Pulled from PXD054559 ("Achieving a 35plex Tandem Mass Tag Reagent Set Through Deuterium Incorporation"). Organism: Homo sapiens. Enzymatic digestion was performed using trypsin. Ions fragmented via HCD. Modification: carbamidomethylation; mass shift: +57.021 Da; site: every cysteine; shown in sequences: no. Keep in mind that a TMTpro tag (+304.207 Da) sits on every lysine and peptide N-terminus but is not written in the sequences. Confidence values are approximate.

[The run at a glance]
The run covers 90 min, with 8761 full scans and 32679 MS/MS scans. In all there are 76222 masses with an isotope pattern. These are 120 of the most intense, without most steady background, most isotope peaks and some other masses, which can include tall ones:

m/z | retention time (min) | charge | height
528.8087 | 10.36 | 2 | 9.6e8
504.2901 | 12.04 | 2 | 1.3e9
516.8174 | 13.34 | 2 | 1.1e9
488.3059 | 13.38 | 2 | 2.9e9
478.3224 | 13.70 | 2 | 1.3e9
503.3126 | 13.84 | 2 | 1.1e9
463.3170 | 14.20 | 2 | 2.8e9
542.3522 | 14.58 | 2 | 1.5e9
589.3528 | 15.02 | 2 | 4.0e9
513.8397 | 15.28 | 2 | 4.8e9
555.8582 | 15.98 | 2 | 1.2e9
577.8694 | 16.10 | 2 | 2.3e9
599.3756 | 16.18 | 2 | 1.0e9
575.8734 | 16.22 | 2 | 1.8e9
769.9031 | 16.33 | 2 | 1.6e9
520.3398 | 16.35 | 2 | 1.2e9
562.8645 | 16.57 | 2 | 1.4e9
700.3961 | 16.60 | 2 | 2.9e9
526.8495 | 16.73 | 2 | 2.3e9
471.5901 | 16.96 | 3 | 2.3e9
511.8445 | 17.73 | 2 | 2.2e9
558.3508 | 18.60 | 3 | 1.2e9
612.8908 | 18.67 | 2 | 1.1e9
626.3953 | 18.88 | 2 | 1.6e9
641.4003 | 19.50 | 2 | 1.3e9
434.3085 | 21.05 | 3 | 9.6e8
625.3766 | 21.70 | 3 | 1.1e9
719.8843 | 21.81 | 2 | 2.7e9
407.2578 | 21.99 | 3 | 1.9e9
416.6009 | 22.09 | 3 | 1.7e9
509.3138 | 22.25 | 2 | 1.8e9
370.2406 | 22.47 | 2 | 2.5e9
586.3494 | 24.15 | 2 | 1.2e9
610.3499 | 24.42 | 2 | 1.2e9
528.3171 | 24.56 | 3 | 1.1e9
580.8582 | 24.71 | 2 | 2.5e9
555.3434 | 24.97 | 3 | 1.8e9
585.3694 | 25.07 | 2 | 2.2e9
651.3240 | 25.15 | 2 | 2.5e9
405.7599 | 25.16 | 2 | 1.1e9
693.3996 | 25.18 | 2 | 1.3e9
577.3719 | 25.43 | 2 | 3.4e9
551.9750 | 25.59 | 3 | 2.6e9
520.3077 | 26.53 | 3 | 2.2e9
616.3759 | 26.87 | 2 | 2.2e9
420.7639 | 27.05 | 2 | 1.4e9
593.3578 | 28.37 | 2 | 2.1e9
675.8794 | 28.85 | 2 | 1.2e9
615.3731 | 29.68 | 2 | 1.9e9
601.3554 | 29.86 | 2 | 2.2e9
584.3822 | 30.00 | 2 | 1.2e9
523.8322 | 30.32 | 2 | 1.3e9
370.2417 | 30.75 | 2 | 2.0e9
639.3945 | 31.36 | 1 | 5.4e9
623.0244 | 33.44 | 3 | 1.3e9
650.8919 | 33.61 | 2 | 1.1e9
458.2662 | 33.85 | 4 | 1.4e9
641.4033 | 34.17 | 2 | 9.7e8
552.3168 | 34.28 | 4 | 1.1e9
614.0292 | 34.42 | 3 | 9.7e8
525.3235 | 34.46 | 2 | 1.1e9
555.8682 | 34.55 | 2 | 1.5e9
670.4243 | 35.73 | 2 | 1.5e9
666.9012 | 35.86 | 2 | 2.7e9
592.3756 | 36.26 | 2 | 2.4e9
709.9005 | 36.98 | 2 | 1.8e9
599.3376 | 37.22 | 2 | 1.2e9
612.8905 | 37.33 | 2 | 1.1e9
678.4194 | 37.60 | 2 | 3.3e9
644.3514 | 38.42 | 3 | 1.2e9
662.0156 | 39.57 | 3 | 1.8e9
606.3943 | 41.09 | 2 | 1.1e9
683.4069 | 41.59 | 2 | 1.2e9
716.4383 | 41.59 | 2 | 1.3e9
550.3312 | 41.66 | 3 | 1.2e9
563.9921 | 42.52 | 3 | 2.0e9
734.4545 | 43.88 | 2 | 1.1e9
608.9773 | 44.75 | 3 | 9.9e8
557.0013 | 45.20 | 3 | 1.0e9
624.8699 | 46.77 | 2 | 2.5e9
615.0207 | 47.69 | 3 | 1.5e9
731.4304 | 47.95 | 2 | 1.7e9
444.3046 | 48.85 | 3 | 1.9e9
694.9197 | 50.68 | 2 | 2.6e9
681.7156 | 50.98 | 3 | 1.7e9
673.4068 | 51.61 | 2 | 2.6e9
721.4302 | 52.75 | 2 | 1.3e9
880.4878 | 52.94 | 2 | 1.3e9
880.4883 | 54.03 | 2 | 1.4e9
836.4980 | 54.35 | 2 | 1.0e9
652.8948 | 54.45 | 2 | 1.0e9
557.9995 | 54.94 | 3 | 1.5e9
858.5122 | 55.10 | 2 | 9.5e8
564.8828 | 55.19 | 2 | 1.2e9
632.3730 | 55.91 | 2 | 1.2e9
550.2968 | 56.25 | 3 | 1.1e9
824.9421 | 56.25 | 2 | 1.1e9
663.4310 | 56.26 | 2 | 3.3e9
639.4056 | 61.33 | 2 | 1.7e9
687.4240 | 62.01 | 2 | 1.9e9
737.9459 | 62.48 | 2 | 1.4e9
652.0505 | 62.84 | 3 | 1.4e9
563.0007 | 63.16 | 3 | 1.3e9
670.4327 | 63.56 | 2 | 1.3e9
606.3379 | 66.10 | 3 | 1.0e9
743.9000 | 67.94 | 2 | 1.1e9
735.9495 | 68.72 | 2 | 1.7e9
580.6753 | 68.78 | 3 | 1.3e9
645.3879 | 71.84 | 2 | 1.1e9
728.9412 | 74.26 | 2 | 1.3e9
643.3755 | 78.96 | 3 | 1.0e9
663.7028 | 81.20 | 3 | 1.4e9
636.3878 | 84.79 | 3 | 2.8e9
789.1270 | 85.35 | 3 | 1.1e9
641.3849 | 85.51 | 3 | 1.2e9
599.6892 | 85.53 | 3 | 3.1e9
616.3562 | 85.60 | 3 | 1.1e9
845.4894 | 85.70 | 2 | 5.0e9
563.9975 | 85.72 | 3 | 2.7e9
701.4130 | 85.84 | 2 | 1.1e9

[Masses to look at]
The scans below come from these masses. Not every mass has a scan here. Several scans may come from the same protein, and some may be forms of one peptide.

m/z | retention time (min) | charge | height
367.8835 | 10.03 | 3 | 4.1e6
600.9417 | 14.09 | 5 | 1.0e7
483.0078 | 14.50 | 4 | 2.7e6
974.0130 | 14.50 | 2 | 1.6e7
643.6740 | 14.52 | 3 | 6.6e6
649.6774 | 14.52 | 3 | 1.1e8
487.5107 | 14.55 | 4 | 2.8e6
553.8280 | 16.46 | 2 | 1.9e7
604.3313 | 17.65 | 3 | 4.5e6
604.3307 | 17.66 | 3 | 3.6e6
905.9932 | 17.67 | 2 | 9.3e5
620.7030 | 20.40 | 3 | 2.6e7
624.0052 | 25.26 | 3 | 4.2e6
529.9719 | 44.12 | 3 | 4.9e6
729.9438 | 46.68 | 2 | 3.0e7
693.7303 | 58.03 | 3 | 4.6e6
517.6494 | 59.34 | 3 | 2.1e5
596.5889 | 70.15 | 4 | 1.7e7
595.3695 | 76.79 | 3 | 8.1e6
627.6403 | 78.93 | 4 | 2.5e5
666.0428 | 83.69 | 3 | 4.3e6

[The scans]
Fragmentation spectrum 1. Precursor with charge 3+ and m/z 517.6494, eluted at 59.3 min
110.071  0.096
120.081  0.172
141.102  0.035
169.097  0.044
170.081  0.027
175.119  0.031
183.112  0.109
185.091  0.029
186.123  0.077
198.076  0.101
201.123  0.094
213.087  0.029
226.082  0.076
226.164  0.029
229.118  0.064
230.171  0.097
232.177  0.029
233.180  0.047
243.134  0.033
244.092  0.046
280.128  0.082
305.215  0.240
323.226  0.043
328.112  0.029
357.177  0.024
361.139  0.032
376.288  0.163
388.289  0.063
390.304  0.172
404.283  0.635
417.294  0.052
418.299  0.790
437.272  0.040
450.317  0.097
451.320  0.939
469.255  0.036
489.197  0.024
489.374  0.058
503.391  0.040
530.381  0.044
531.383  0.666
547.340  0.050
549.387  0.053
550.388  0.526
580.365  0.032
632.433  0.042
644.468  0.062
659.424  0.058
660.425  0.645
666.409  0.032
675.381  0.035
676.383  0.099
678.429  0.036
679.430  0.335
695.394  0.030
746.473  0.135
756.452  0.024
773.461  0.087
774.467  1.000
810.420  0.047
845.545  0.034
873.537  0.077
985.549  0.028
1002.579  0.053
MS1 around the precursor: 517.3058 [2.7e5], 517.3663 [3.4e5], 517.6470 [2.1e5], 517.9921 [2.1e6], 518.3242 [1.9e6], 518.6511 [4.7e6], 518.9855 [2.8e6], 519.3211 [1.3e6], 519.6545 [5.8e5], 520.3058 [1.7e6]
Fragment annotation:
mz,ion
451.320,y1
226.164,y1(2+)
580.365,y2
695.394,y3
810.420,y4
418.299,b1
531.383,b2
644.468,b3
390.304,a1
503.391,a2
328.112,int. PDD
305.215,whole tag
Proposed peptides:
- LLLPDDEK [very strong, 99%]

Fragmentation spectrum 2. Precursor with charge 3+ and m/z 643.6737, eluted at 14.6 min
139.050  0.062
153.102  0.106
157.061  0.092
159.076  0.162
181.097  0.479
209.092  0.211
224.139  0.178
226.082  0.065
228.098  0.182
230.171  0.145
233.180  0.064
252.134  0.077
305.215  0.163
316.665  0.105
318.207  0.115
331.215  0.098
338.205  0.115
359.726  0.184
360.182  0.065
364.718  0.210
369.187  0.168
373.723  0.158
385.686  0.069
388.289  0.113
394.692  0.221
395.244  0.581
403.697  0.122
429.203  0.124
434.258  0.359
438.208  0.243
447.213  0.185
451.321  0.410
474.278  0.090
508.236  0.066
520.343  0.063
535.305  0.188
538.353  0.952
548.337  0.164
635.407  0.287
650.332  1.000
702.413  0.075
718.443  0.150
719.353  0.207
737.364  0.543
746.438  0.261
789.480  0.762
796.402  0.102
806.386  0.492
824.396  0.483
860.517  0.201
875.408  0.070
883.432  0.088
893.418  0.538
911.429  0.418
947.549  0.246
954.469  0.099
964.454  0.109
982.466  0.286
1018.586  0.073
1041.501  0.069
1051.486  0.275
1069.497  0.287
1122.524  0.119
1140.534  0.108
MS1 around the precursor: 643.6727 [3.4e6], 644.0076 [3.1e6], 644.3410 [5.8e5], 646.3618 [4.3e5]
Fragment annotation:
mz,ion
451.321,y1
538.353,y2
635.407,y3
318.207,y3(2+)
718.443,y4
359.726,y4(2+)
789.480,y5
395.244,y5(2+)
860.517,y6
947.549,y7
474.278,y7(2+)
1018.586,y8
434.258,b1
535.305,b2
650.332,b3
737.364,b4
824.396,b5
911.429,b6
982.466,b7
1069.497,b8
1140.534,b9
520.343,y2-H2O
719.353,b4-H2O
806.386,b5-H2O
893.418,b6-H2O
964.454,b7-H2O
1051.486,b8-H2O
1122.524,b9-H2O
796.402,a5
883.432,a6
954.469,a7
1041.501,a8
153.102,int. T[Dehydrated]P-CO
159.076,int. SA
181.097,int. T[Dehydrated]P
252.134,int. AT[Dehydrated]P
305.215,whole tag
Proposed peptides:
- ETDSSSASAAT[Dehydrated]PSK [strong, 90%]

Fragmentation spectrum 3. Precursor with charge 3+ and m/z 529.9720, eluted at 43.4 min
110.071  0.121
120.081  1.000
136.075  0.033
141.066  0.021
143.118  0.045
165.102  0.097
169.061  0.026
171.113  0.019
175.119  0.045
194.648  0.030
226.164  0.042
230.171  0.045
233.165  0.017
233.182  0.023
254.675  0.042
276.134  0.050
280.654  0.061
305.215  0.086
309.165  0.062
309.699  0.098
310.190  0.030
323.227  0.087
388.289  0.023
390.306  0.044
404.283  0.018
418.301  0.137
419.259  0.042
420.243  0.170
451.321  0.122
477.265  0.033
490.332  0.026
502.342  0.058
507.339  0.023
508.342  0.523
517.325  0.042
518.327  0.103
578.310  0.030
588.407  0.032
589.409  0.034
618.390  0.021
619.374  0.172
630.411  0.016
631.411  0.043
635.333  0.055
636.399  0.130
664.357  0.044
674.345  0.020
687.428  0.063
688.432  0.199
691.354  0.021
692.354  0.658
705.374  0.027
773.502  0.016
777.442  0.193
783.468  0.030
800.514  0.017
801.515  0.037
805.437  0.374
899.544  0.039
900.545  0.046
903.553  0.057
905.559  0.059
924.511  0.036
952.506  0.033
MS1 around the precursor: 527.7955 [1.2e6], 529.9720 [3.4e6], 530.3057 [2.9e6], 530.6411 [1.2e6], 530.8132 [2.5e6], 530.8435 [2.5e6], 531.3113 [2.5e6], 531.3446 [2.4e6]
Fragment annotation:
mz,ion
451.321,y1
226.164,y1(2+)
508.342,y2
254.675,y2(2+)
636.399,y3
783.468,y4
420.243,b1
477.265,b2
578.310,b3
635.333,b4
692.354,b5
805.437,b6
952.506,b7
490.332,y2-H2O
618.390,y3-H2O
619.374,y3-NH3
310.190,y3-NH3(2+)
674.345,b5-H2O
664.357,a5
777.442,a6
924.511,a7
143.118,int. GL-CO
171.113,int. GL
276.134,int. FQ
120.081,imm. F
305.215,whole tag
Proposed peptides:
- N[Deamidated]GTGGLFQGK [very strong, 99%]

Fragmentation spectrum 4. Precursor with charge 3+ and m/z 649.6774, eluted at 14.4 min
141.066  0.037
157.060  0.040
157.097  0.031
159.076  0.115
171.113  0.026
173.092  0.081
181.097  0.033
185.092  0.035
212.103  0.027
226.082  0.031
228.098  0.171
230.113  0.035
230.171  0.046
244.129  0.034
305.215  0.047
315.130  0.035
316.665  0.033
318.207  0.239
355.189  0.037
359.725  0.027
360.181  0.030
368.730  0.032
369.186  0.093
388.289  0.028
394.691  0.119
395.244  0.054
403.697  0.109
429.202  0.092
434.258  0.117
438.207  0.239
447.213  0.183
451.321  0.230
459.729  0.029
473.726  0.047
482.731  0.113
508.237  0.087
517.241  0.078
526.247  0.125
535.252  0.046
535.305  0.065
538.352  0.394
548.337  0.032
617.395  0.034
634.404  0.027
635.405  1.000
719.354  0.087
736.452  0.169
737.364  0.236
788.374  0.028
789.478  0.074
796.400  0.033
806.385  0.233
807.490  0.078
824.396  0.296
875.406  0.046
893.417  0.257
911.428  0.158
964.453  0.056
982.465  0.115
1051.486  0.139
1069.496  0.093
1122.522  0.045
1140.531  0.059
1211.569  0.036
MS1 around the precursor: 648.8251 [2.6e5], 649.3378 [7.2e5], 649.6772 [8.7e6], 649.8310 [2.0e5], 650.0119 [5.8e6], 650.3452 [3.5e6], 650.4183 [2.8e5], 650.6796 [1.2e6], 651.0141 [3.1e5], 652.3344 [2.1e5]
Relative to scan 2, the neutral mass is about 18.01 Da heavier. The peaks in common include that scan's b6, b7, b8, b9, y1, y2, y3 and y3(2+). Shifted by that mass, divided by the ion's charge: scan 2's y4 to 736.452, y4(2+) to 368.730, y5 to 807.490.
Fragment annotation:
mz,ion
451.321,y1
538.352,y2
635.405,y3
318.207,y3(2+)
736.452,y4
368.730,y4(2+)
807.490,y5
434.258,b1
535.305,b2
737.364,b4
824.396,b5
911.428,b6
982.465,b7
1069.496,b8
1140.531,b9
1211.569,b10
617.395,y3-H2O
359.725,y4-H2O(2+)
789.478,y5-H2O
395.244,y5-H2O(2+)
719.354,b4-H2O
806.385,b5-H2O
893.417,b6-H2O
964.453,b7-H2O
1051.486,b8-H2O
1122.522,b9-H2O
796.400,a5
141.066,int. SA-H2O
157.097,int. PS-CO
159.076,int. SA
173.092,int. AT
185.092,int. PS
212.103,int. ASA-H2O
230.113,int. ASA
244.129,int. AAT
305.215,whole tag
Proposed peptides:
- ETDSSSASAATPSK [very strong, 99%]

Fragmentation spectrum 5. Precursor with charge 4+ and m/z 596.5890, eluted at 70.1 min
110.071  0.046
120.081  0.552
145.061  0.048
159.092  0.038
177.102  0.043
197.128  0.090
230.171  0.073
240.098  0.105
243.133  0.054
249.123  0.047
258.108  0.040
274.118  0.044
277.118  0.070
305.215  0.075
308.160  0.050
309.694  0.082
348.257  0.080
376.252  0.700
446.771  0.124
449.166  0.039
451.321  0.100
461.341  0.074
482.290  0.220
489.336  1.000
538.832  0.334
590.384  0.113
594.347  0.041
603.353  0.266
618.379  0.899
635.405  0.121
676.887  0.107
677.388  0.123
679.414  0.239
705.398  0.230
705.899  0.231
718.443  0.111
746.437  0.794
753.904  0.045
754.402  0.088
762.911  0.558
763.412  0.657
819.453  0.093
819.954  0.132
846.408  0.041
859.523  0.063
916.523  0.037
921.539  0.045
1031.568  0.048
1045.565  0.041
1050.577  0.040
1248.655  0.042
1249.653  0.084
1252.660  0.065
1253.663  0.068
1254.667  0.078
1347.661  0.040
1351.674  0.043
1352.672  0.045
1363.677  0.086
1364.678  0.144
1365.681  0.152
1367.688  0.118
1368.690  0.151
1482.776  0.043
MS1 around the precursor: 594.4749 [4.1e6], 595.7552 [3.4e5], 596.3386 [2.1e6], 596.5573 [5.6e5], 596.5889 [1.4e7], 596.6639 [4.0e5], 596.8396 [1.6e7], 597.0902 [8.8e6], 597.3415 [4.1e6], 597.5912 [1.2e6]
Fragment annotation:
mz,ion
451.321,y1
679.414,y3
446.771,y5(2+)
482.290,y6(2+)
538.832,y7(2+)
603.353,y8(2+)
676.887,y9(2+)
705.398,y10(2+)
762.911,y11(2+)
819.453,y12(2+)
376.252,b1
489.336,b2
618.379,b3
746.437,b4
859.523,b5
1031.568,b7
594.347,y8-H2O(2+)
753.904,y11-H2O(2+)
754.402,y11-NH3(2+)
348.257,a1
461.341,a2
590.384,a3
718.443,a4
240.098,int. EQ-H2O
243.133,int. LE
249.123,int. FE-CO
258.108,int. EQ
277.118,int. FE
449.166,int. N[Deamidated]GFE
120.081,imm. F
305.215,whole tag
677.388,y9(2+) isotope
705.899,y10(2+) isotope
763.412,y11(2+) isotope
819.954,y12(2+) isotope
Proposed peptides:
- ALEQLN[Deamidated]GFELAGRPMK [very strong, 98%]

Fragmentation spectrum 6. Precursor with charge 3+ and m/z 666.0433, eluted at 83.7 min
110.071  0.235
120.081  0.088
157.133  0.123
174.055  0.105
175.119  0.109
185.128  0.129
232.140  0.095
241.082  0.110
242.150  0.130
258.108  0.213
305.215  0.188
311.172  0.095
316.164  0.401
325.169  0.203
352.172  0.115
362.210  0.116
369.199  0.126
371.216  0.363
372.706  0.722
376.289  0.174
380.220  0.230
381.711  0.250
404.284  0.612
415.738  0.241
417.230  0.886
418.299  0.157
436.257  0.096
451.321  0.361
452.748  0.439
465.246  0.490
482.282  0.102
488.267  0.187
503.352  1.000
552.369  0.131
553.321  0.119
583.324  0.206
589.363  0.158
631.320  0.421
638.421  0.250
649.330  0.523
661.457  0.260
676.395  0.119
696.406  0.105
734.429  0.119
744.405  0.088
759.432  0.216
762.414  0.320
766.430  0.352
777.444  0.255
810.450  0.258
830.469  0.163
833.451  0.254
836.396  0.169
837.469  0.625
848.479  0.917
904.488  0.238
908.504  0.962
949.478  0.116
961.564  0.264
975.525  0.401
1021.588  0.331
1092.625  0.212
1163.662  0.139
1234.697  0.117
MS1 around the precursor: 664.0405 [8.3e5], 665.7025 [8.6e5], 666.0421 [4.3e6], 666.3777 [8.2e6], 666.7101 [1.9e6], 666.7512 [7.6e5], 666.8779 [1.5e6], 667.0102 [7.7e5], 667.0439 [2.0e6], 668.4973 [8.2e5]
Fragment annotation:
mz,ion
175.119,y1
232.140,y2
369.199,y3
482.282,y4
553.321,y5
766.430,y7
837.469,y8
908.504,y9
1021.588,y10
1092.625,y11
1163.662,y12
1234.697,y13
465.246,b1
649.330,b3
762.414,b4
833.451,b5
904.488,b6
975.525,b7
352.172,y3-NH3
631.320,b3-H2O
744.405,b4-H2O
242.150,int. AAV
110.071,imm. H
305.215,whole tag
Proposed peptides:
- CPSIAAAIAAVNALHGR [very strong, 99%]

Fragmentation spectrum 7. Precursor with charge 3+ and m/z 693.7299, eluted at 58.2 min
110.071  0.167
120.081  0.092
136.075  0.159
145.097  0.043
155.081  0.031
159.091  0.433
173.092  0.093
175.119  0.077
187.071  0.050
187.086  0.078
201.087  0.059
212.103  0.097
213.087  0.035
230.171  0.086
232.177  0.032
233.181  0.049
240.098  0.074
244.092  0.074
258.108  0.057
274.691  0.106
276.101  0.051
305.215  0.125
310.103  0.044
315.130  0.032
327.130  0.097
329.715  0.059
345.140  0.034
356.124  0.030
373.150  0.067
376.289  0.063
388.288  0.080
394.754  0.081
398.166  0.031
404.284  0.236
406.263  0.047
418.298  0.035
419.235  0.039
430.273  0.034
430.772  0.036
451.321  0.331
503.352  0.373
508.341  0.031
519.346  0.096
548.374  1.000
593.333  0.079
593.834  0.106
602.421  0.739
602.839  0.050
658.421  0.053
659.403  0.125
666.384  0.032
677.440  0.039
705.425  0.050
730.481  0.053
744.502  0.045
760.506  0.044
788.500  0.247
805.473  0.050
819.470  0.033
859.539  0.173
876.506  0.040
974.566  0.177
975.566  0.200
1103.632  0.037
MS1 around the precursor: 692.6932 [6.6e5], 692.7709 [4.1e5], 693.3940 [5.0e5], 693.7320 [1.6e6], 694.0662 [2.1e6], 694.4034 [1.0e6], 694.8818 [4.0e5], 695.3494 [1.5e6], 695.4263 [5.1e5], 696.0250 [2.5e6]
Fragment annotation:
mz,ion
451.321,y1
548.374,y2
274.691,y2(2+)
805.473,y4
876.506,y5
404.284,b1
503.352,b2
602.421,b3
788.500,b4
859.539,b5
974.566,b6
658.421,y3-H2O
659.403,y3-NH3
376.289,a1
760.506,a4
145.097,int. TA-CO
155.081,int. TA-H2O
173.092,int. TA
187.071,int. AD
201.087,int. AE
240.098,int. EQ-H2O
244.092,int. DQ
258.108,int. EQ
315.130,int. ADQ
327.130,int. DQT-H2O
345.140,int. DQT
373.150,int. WAD
159.091,imm. W
305.215,whole tag
975.566,b6 isotope
Proposed peptides:
- VVVWADQTAEQPK [very strong, 99%]

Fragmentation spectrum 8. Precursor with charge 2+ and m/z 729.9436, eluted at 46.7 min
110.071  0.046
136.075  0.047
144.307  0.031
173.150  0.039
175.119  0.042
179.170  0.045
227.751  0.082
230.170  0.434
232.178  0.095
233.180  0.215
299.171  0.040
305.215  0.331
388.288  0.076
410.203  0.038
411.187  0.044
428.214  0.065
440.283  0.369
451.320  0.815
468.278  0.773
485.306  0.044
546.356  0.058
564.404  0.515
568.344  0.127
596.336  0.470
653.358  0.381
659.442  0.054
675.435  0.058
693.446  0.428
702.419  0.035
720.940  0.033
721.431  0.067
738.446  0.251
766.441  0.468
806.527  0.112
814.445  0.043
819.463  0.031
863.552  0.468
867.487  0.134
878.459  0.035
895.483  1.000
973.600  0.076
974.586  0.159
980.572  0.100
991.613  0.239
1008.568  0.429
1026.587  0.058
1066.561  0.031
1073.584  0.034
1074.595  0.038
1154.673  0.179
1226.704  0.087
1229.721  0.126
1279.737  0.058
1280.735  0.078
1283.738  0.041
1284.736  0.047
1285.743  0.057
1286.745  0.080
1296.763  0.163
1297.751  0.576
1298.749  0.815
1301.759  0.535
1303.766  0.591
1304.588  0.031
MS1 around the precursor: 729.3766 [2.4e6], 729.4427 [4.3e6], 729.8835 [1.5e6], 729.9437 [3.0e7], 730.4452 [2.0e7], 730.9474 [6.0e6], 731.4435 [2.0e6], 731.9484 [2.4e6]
Fragment annotation:
mz,ion
451.320,y1
564.404,y2
693.446,y3
806.527,y4
863.552,y5
991.613,y6
468.278,b1
596.336,b2
653.358,b3
766.441,b4
895.483,b5
1008.568,b6
675.435,y3-H2O
973.600,y6-H2O
974.586,y6-NH3
878.459,b5-NH3
440.283,a1
568.344,a2
738.446,a4
867.487,a5
980.572,a6
720.940,parent-H2O(2+)
721.431,parent-NH3(2+)
299.171,int. QGL
428.214,int. QGLE
136.075,imm. Y
305.215,whole tag
Proposed peptides:
- YQGLEIK [very strong, 99%]

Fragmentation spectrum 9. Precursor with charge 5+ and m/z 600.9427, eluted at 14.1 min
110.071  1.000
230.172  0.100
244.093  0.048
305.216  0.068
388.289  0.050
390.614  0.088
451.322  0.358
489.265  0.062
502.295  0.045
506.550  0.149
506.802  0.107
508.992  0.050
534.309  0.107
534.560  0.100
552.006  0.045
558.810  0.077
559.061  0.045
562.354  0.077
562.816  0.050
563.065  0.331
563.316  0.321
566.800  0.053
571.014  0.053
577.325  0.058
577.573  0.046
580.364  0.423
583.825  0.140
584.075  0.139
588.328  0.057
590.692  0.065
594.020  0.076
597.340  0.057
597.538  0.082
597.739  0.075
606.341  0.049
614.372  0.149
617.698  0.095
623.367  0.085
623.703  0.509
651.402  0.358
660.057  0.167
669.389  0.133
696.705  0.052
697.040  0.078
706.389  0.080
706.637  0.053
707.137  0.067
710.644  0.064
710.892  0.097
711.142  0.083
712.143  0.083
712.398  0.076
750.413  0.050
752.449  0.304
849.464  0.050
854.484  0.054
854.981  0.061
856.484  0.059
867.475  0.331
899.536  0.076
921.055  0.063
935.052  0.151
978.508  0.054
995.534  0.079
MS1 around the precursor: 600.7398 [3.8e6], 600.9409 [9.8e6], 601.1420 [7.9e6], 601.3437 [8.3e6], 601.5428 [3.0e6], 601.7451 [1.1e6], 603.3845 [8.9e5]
Fragment annotation:
mz,ion
451.322,y1
580.364,y2
651.402,y3
752.449,y4
867.475,y5
995.534,y6
566.800,y7(2+)
390.614,b2(3+)
508.992,b5(3+)
552.006,b6(3+)
571.014,b7(3+)
899.536,b8(2+)
935.052,b9(2+)
623.703,b9(3+)
669.389,b10(3+)
750.413,b12(3+)
562.354,y2-H2O
849.464,y5-H2O
978.508,y6-NH3
489.265,y6-H2O(2+)
597.340,parent-H2O(5+)
597.538,parent-NH3(5+)
244.093,int. QD
110.071,imm. H
305.216,whole tag
597.739,parent-NH3(5+) isotope
Proposed peptides:
- KKPEEEGSAHQDTAEK [very strong, 99%]

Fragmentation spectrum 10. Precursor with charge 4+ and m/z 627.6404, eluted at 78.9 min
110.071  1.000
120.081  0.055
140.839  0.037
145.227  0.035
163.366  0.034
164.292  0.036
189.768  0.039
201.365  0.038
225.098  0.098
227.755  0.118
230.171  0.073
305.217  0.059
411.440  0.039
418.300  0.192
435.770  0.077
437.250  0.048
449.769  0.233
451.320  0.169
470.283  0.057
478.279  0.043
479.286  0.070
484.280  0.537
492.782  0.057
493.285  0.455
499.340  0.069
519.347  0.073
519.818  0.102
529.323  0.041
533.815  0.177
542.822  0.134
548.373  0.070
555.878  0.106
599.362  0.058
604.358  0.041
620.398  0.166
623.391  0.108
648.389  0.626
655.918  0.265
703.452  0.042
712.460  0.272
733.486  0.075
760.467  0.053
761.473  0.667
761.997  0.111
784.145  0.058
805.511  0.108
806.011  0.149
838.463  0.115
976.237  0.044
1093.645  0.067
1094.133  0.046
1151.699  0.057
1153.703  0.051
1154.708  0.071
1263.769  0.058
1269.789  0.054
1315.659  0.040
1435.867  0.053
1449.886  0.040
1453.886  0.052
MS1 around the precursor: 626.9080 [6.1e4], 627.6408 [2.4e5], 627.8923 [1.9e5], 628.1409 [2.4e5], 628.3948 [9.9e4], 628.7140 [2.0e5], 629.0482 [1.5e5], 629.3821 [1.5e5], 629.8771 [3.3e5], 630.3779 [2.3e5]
Fragment annotation:
mz,ion
451.320,y1
499.340,y3(2+)
555.878,y4(2+)
620.398,y5(2+)
655.918,y6(2+)
712.460,y7(2+)
761.997,y8(2+)
805.511,y9(2+)
418.300,b1
519.347,b2
648.389,b3
761.473,b4
449.769,b5(2+)
493.285,b6(2+)
542.822,b7(2+)
599.362,b8(2+)
703.452,y7-H2O(2+)
484.280,b6-H2O(2+)
533.815,b7-H2O(2+)
225.098,int. HS
437.250,int. LHSV
110.071,imm. H
305.217,whole tag
806.011,y9(2+) isotope
Proposed peptides:
- ITELHSVIAELNKK [very strong, 99%]

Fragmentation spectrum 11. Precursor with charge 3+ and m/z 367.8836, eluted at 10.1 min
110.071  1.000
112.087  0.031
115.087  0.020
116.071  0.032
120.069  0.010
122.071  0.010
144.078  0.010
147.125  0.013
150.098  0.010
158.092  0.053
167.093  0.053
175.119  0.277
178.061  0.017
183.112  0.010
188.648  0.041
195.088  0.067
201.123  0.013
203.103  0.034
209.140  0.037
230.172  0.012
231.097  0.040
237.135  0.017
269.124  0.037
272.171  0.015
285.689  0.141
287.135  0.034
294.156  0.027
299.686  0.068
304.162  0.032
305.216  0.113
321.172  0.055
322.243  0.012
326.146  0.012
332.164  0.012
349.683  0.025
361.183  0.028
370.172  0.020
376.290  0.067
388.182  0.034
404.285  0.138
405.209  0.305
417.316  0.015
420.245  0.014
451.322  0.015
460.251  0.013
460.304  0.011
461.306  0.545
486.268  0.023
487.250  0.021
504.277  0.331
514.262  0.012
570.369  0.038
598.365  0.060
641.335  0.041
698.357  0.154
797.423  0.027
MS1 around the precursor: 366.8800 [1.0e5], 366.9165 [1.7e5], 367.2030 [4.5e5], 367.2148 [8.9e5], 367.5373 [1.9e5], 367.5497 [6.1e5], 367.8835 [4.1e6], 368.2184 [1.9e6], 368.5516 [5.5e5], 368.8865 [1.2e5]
Fragment annotation:
mz,ion
175.119,y1
304.162,y2
405.209,y3
504.277,y4
641.335,y5
321.172,y5(2+)
698.357,y6
349.683,y6(2+)
404.285,b1
461.306,b2
598.365,b3
299.686,b3(2+)
158.092,y1-NH3
287.135,y2-NH3
388.182,y3-NH3
486.268,y4-H2O
487.250,y4-NH3
376.290,a1
570.369,a3
167.093,int. GH-CO
183.112,int. VT-H2O
195.088,int. GH
201.123,int. VT
203.103,int. TE-CO
209.140,int. HV-CO
231.097,int. TE
237.135,int. HV
294.156,int. GHV
110.071,imm. H
112.087,imm. R-NH3
305.216,whole tag
Proposed peptides:
- VGHVTER [very strong, 99%]

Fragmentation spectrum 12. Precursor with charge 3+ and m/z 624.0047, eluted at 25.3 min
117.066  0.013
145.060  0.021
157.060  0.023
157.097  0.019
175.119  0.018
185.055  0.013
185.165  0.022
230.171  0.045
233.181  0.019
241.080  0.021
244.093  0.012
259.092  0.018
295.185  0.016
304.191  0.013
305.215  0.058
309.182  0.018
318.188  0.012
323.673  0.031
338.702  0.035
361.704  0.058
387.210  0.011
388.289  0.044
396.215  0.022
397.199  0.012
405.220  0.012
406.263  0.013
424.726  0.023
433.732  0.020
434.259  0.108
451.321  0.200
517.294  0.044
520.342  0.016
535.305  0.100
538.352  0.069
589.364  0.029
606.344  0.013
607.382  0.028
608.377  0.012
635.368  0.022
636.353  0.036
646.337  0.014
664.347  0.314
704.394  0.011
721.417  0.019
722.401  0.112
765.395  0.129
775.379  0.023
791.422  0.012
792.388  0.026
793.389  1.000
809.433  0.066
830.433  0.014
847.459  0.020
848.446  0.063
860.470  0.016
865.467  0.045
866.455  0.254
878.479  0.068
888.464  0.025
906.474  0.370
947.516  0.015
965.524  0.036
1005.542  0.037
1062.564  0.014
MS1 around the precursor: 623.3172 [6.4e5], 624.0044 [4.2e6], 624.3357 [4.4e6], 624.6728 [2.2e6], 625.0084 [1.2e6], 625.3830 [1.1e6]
Fragment annotation:
mz,ion
451.321,y1
538.352,y2
304.191,y3(2+)
721.417,y4
865.467,y6
434.259,b1
535.305,b2
664.347,b3
793.389,b4
906.474,b5
1005.542,b6
1062.564,b7
520.342,y2-H2O
589.364,y3-H2O
295.185,y3-H2O(2+)
704.394,y4-NH3
791.422,y5-NH3
396.215,y5-NH3(2+)
847.459,y6-H2O
848.446,y6-NH3
424.726,y6-NH3(2+)
947.516,y7-NH3
517.294,b2-H2O
646.337,b3-H2O
775.379,b4-H2O
888.464,b5-H2O
406.263,a1
636.353,a3
765.395,a4
878.479,a5
117.066,int. GS-CO
145.060,int. GS
157.060,int. S[Dehydrated]S
157.097,int. VG
241.080,int. EE-H2O
259.092,int. EE
305.215,whole tag
Proposed peptides:
- ETEELVGSNS[Dehydrated]SK [strong, 85%]

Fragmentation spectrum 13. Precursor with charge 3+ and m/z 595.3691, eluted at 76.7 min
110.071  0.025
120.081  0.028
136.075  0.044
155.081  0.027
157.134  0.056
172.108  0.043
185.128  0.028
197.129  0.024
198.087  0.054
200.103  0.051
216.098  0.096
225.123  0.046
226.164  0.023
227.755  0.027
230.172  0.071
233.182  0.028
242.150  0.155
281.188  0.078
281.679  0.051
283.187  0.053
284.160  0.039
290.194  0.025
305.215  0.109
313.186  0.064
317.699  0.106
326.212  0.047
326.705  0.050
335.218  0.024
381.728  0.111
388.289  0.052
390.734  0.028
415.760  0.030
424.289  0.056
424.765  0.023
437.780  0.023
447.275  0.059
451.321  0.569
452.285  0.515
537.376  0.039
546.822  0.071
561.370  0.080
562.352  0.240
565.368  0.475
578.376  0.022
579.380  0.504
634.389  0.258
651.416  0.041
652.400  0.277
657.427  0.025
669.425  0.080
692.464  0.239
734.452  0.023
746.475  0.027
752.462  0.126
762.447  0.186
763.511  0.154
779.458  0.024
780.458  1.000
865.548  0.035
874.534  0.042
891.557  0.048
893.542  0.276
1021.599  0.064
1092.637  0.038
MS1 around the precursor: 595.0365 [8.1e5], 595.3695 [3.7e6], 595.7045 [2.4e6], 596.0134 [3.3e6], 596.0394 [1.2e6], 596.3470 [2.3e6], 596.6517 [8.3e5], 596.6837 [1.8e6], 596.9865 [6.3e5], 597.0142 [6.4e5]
Fragment annotation:
mz,ion
451.321,y1
226.164,y1(2+)
579.380,y2
290.194,y2(2+)
692.464,y3
891.557,y5
452.285,b1
565.368,b2
652.400,b3
780.458,b4
893.542,b5
1021.599,b6
1092.637,b7
561.370,y2-H2O
562.352,y2-NH3
281.679,y2-NH3(2+)
746.475,y4-NH3
874.534,y5-NH3
634.389,b3-H2O
762.447,b4-H2O
424.289,a1
537.376,a2
752.462,a4
865.548,a5
157.134,int. AL-CO
172.108,int. QA-CO
185.128,int. AL
198.087,int. SQ-H2O
200.103,int. QA
216.098,int. SQ
242.150,int. QL
313.186,int. LQA
120.081,imm. F
305.215,whole tag
Proposed peptides:
- FISQLQALQK [very strong, 99%]

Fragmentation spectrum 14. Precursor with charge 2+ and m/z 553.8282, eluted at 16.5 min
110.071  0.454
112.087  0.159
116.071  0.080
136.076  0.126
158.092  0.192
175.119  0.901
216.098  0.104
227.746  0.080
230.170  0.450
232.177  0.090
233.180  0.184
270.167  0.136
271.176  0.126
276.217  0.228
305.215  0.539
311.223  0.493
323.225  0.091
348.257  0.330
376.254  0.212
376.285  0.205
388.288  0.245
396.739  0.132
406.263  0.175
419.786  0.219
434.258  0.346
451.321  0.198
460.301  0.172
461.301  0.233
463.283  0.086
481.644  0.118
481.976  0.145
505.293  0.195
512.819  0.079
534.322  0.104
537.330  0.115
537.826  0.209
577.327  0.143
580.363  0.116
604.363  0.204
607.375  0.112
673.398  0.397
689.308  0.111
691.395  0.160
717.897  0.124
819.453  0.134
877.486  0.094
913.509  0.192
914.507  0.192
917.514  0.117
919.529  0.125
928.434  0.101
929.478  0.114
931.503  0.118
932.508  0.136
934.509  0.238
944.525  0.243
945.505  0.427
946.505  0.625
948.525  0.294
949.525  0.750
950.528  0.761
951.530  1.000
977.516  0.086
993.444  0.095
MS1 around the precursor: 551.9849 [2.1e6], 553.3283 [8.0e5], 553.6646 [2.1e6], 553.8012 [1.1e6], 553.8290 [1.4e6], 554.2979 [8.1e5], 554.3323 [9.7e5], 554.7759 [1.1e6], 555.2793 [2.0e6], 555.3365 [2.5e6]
Fragment annotation:
mz,ion
175.119,y1
673.398,y6
434.258,b1
505.293,b2
604.363,b3
691.395,b4
819.453,b5
158.092,y1-NH3
271.176,y2-NH3
406.263,a1
112.087,imm. R-NH3
305.215,whole tag
Proposed peptides:
- EAVSQLR [strong, 95%]

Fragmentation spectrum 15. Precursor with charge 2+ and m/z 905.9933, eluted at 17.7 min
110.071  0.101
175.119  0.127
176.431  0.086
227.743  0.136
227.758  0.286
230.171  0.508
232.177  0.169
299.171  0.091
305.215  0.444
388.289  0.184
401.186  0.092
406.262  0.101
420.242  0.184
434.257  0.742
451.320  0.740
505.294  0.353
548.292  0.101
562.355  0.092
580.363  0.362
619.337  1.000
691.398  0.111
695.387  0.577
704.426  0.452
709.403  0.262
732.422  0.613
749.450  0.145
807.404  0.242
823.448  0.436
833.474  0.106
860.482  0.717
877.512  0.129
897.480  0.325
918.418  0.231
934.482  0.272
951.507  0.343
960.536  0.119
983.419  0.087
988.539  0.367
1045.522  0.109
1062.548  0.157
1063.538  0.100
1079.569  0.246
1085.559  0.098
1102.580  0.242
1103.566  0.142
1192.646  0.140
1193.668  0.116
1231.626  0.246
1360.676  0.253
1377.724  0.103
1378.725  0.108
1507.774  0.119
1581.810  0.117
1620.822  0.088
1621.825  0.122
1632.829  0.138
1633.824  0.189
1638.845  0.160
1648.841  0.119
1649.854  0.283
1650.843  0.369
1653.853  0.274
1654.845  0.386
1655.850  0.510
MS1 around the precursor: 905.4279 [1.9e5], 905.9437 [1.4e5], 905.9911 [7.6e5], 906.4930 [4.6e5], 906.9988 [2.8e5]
Fragment annotation:
mz,ion
451.320,y1
580.363,y2
709.403,y3
823.448,y4
951.507,y5
1079.569,y6
1192.646,y7
1377.724,y9
434.257,b1
505.294,b2
619.337,b3
732.422,b4
860.482,b5
988.539,b6
1102.580,b7
1231.626,b8
1360.676,b9
562.355,y2-H2O
691.398,y3-H2O
934.482,y5-NH3
1062.548,y6-NH3
1085.559,b7-NH3
406.262,a1
704.426,a4
897.480,parent-NH3(2+)
299.171,int. ANL
305.215,whole tag
1378.725,y9 isotope
Proposed peptides:
- EANLQQNEEK [very strong, 99%]

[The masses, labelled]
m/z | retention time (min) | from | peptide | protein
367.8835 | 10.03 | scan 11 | VGHVTER | RBM39 (or a close relative)
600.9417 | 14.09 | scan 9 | KKPEEEGSAHQDTAEK | TPX2
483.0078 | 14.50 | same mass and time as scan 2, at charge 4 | ETDSSSASAAT[Dehydrated]PSK | USP14
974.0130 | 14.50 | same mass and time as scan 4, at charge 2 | ETDSSSASAATPSK | USP14
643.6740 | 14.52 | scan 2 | ETDSSSASAAT[Dehydrated]PSK | USP14
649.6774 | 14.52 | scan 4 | ETDSSSASAATPSK | USP14
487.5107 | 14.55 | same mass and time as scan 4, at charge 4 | ETDSSSASAATPSK | USP14
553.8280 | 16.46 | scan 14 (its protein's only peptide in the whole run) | EAVSQLR | ZNF24 (rests on one peptide)
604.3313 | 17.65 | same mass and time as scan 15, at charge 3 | EANLQQNEEK | PPP4R2
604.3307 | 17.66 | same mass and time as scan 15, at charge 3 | EANLQQNEEK | PPP4R2
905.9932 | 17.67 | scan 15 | EANLQQNEEK | PPP4R2
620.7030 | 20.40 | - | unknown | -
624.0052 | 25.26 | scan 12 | ETEELVGSNS[Dehydrated]SK | PPP4R2
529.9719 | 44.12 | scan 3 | N[Deamidated]GTGGLFQGK | TPX2
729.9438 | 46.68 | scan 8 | YQGLEIK | TPX2
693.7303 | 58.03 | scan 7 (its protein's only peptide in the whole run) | VVVWADQTAEQPK | KIF18A (rests on one peptide)
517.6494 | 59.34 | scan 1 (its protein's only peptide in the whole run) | LLLPDDEK | INPP5F (rests on one peptide)
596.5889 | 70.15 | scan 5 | ALEQLN[Deamidated]GFELAGRPMK | RBM39
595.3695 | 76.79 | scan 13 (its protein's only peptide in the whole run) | FISQLQALQK | TYW1B (or a close relative) (rests on one peptide)
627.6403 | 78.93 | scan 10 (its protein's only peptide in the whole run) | ITELHSVIAELNKK | MCC (rests on one peptide)
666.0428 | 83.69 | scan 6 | CPSIAAAIAAVNALHGR | RBM39

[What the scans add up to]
- Scans 3, 8 and 9: 3 peptides of Targeting protein for Xklp2 (TPX2, Q9ULW0). These scans cover residues 49-58, 167-182 and 721-727 of its 747 residues.
- Scans 5, 6 and 11: 3 peptides of RNA-binding protein 39 (RBM39, Q14498). These scans cover residues 307-329 and 478-494 of its 530 residues. 1 of the peptides could also come from a close relative.
- Scans 12 and 15: 2 peptides of Serine/threonine-protein phosphatase 4 regulatory subunit 2 (PPP4R2, Q9NY27). These scans cover residues 201-210 and 379-390 of its 417 residues.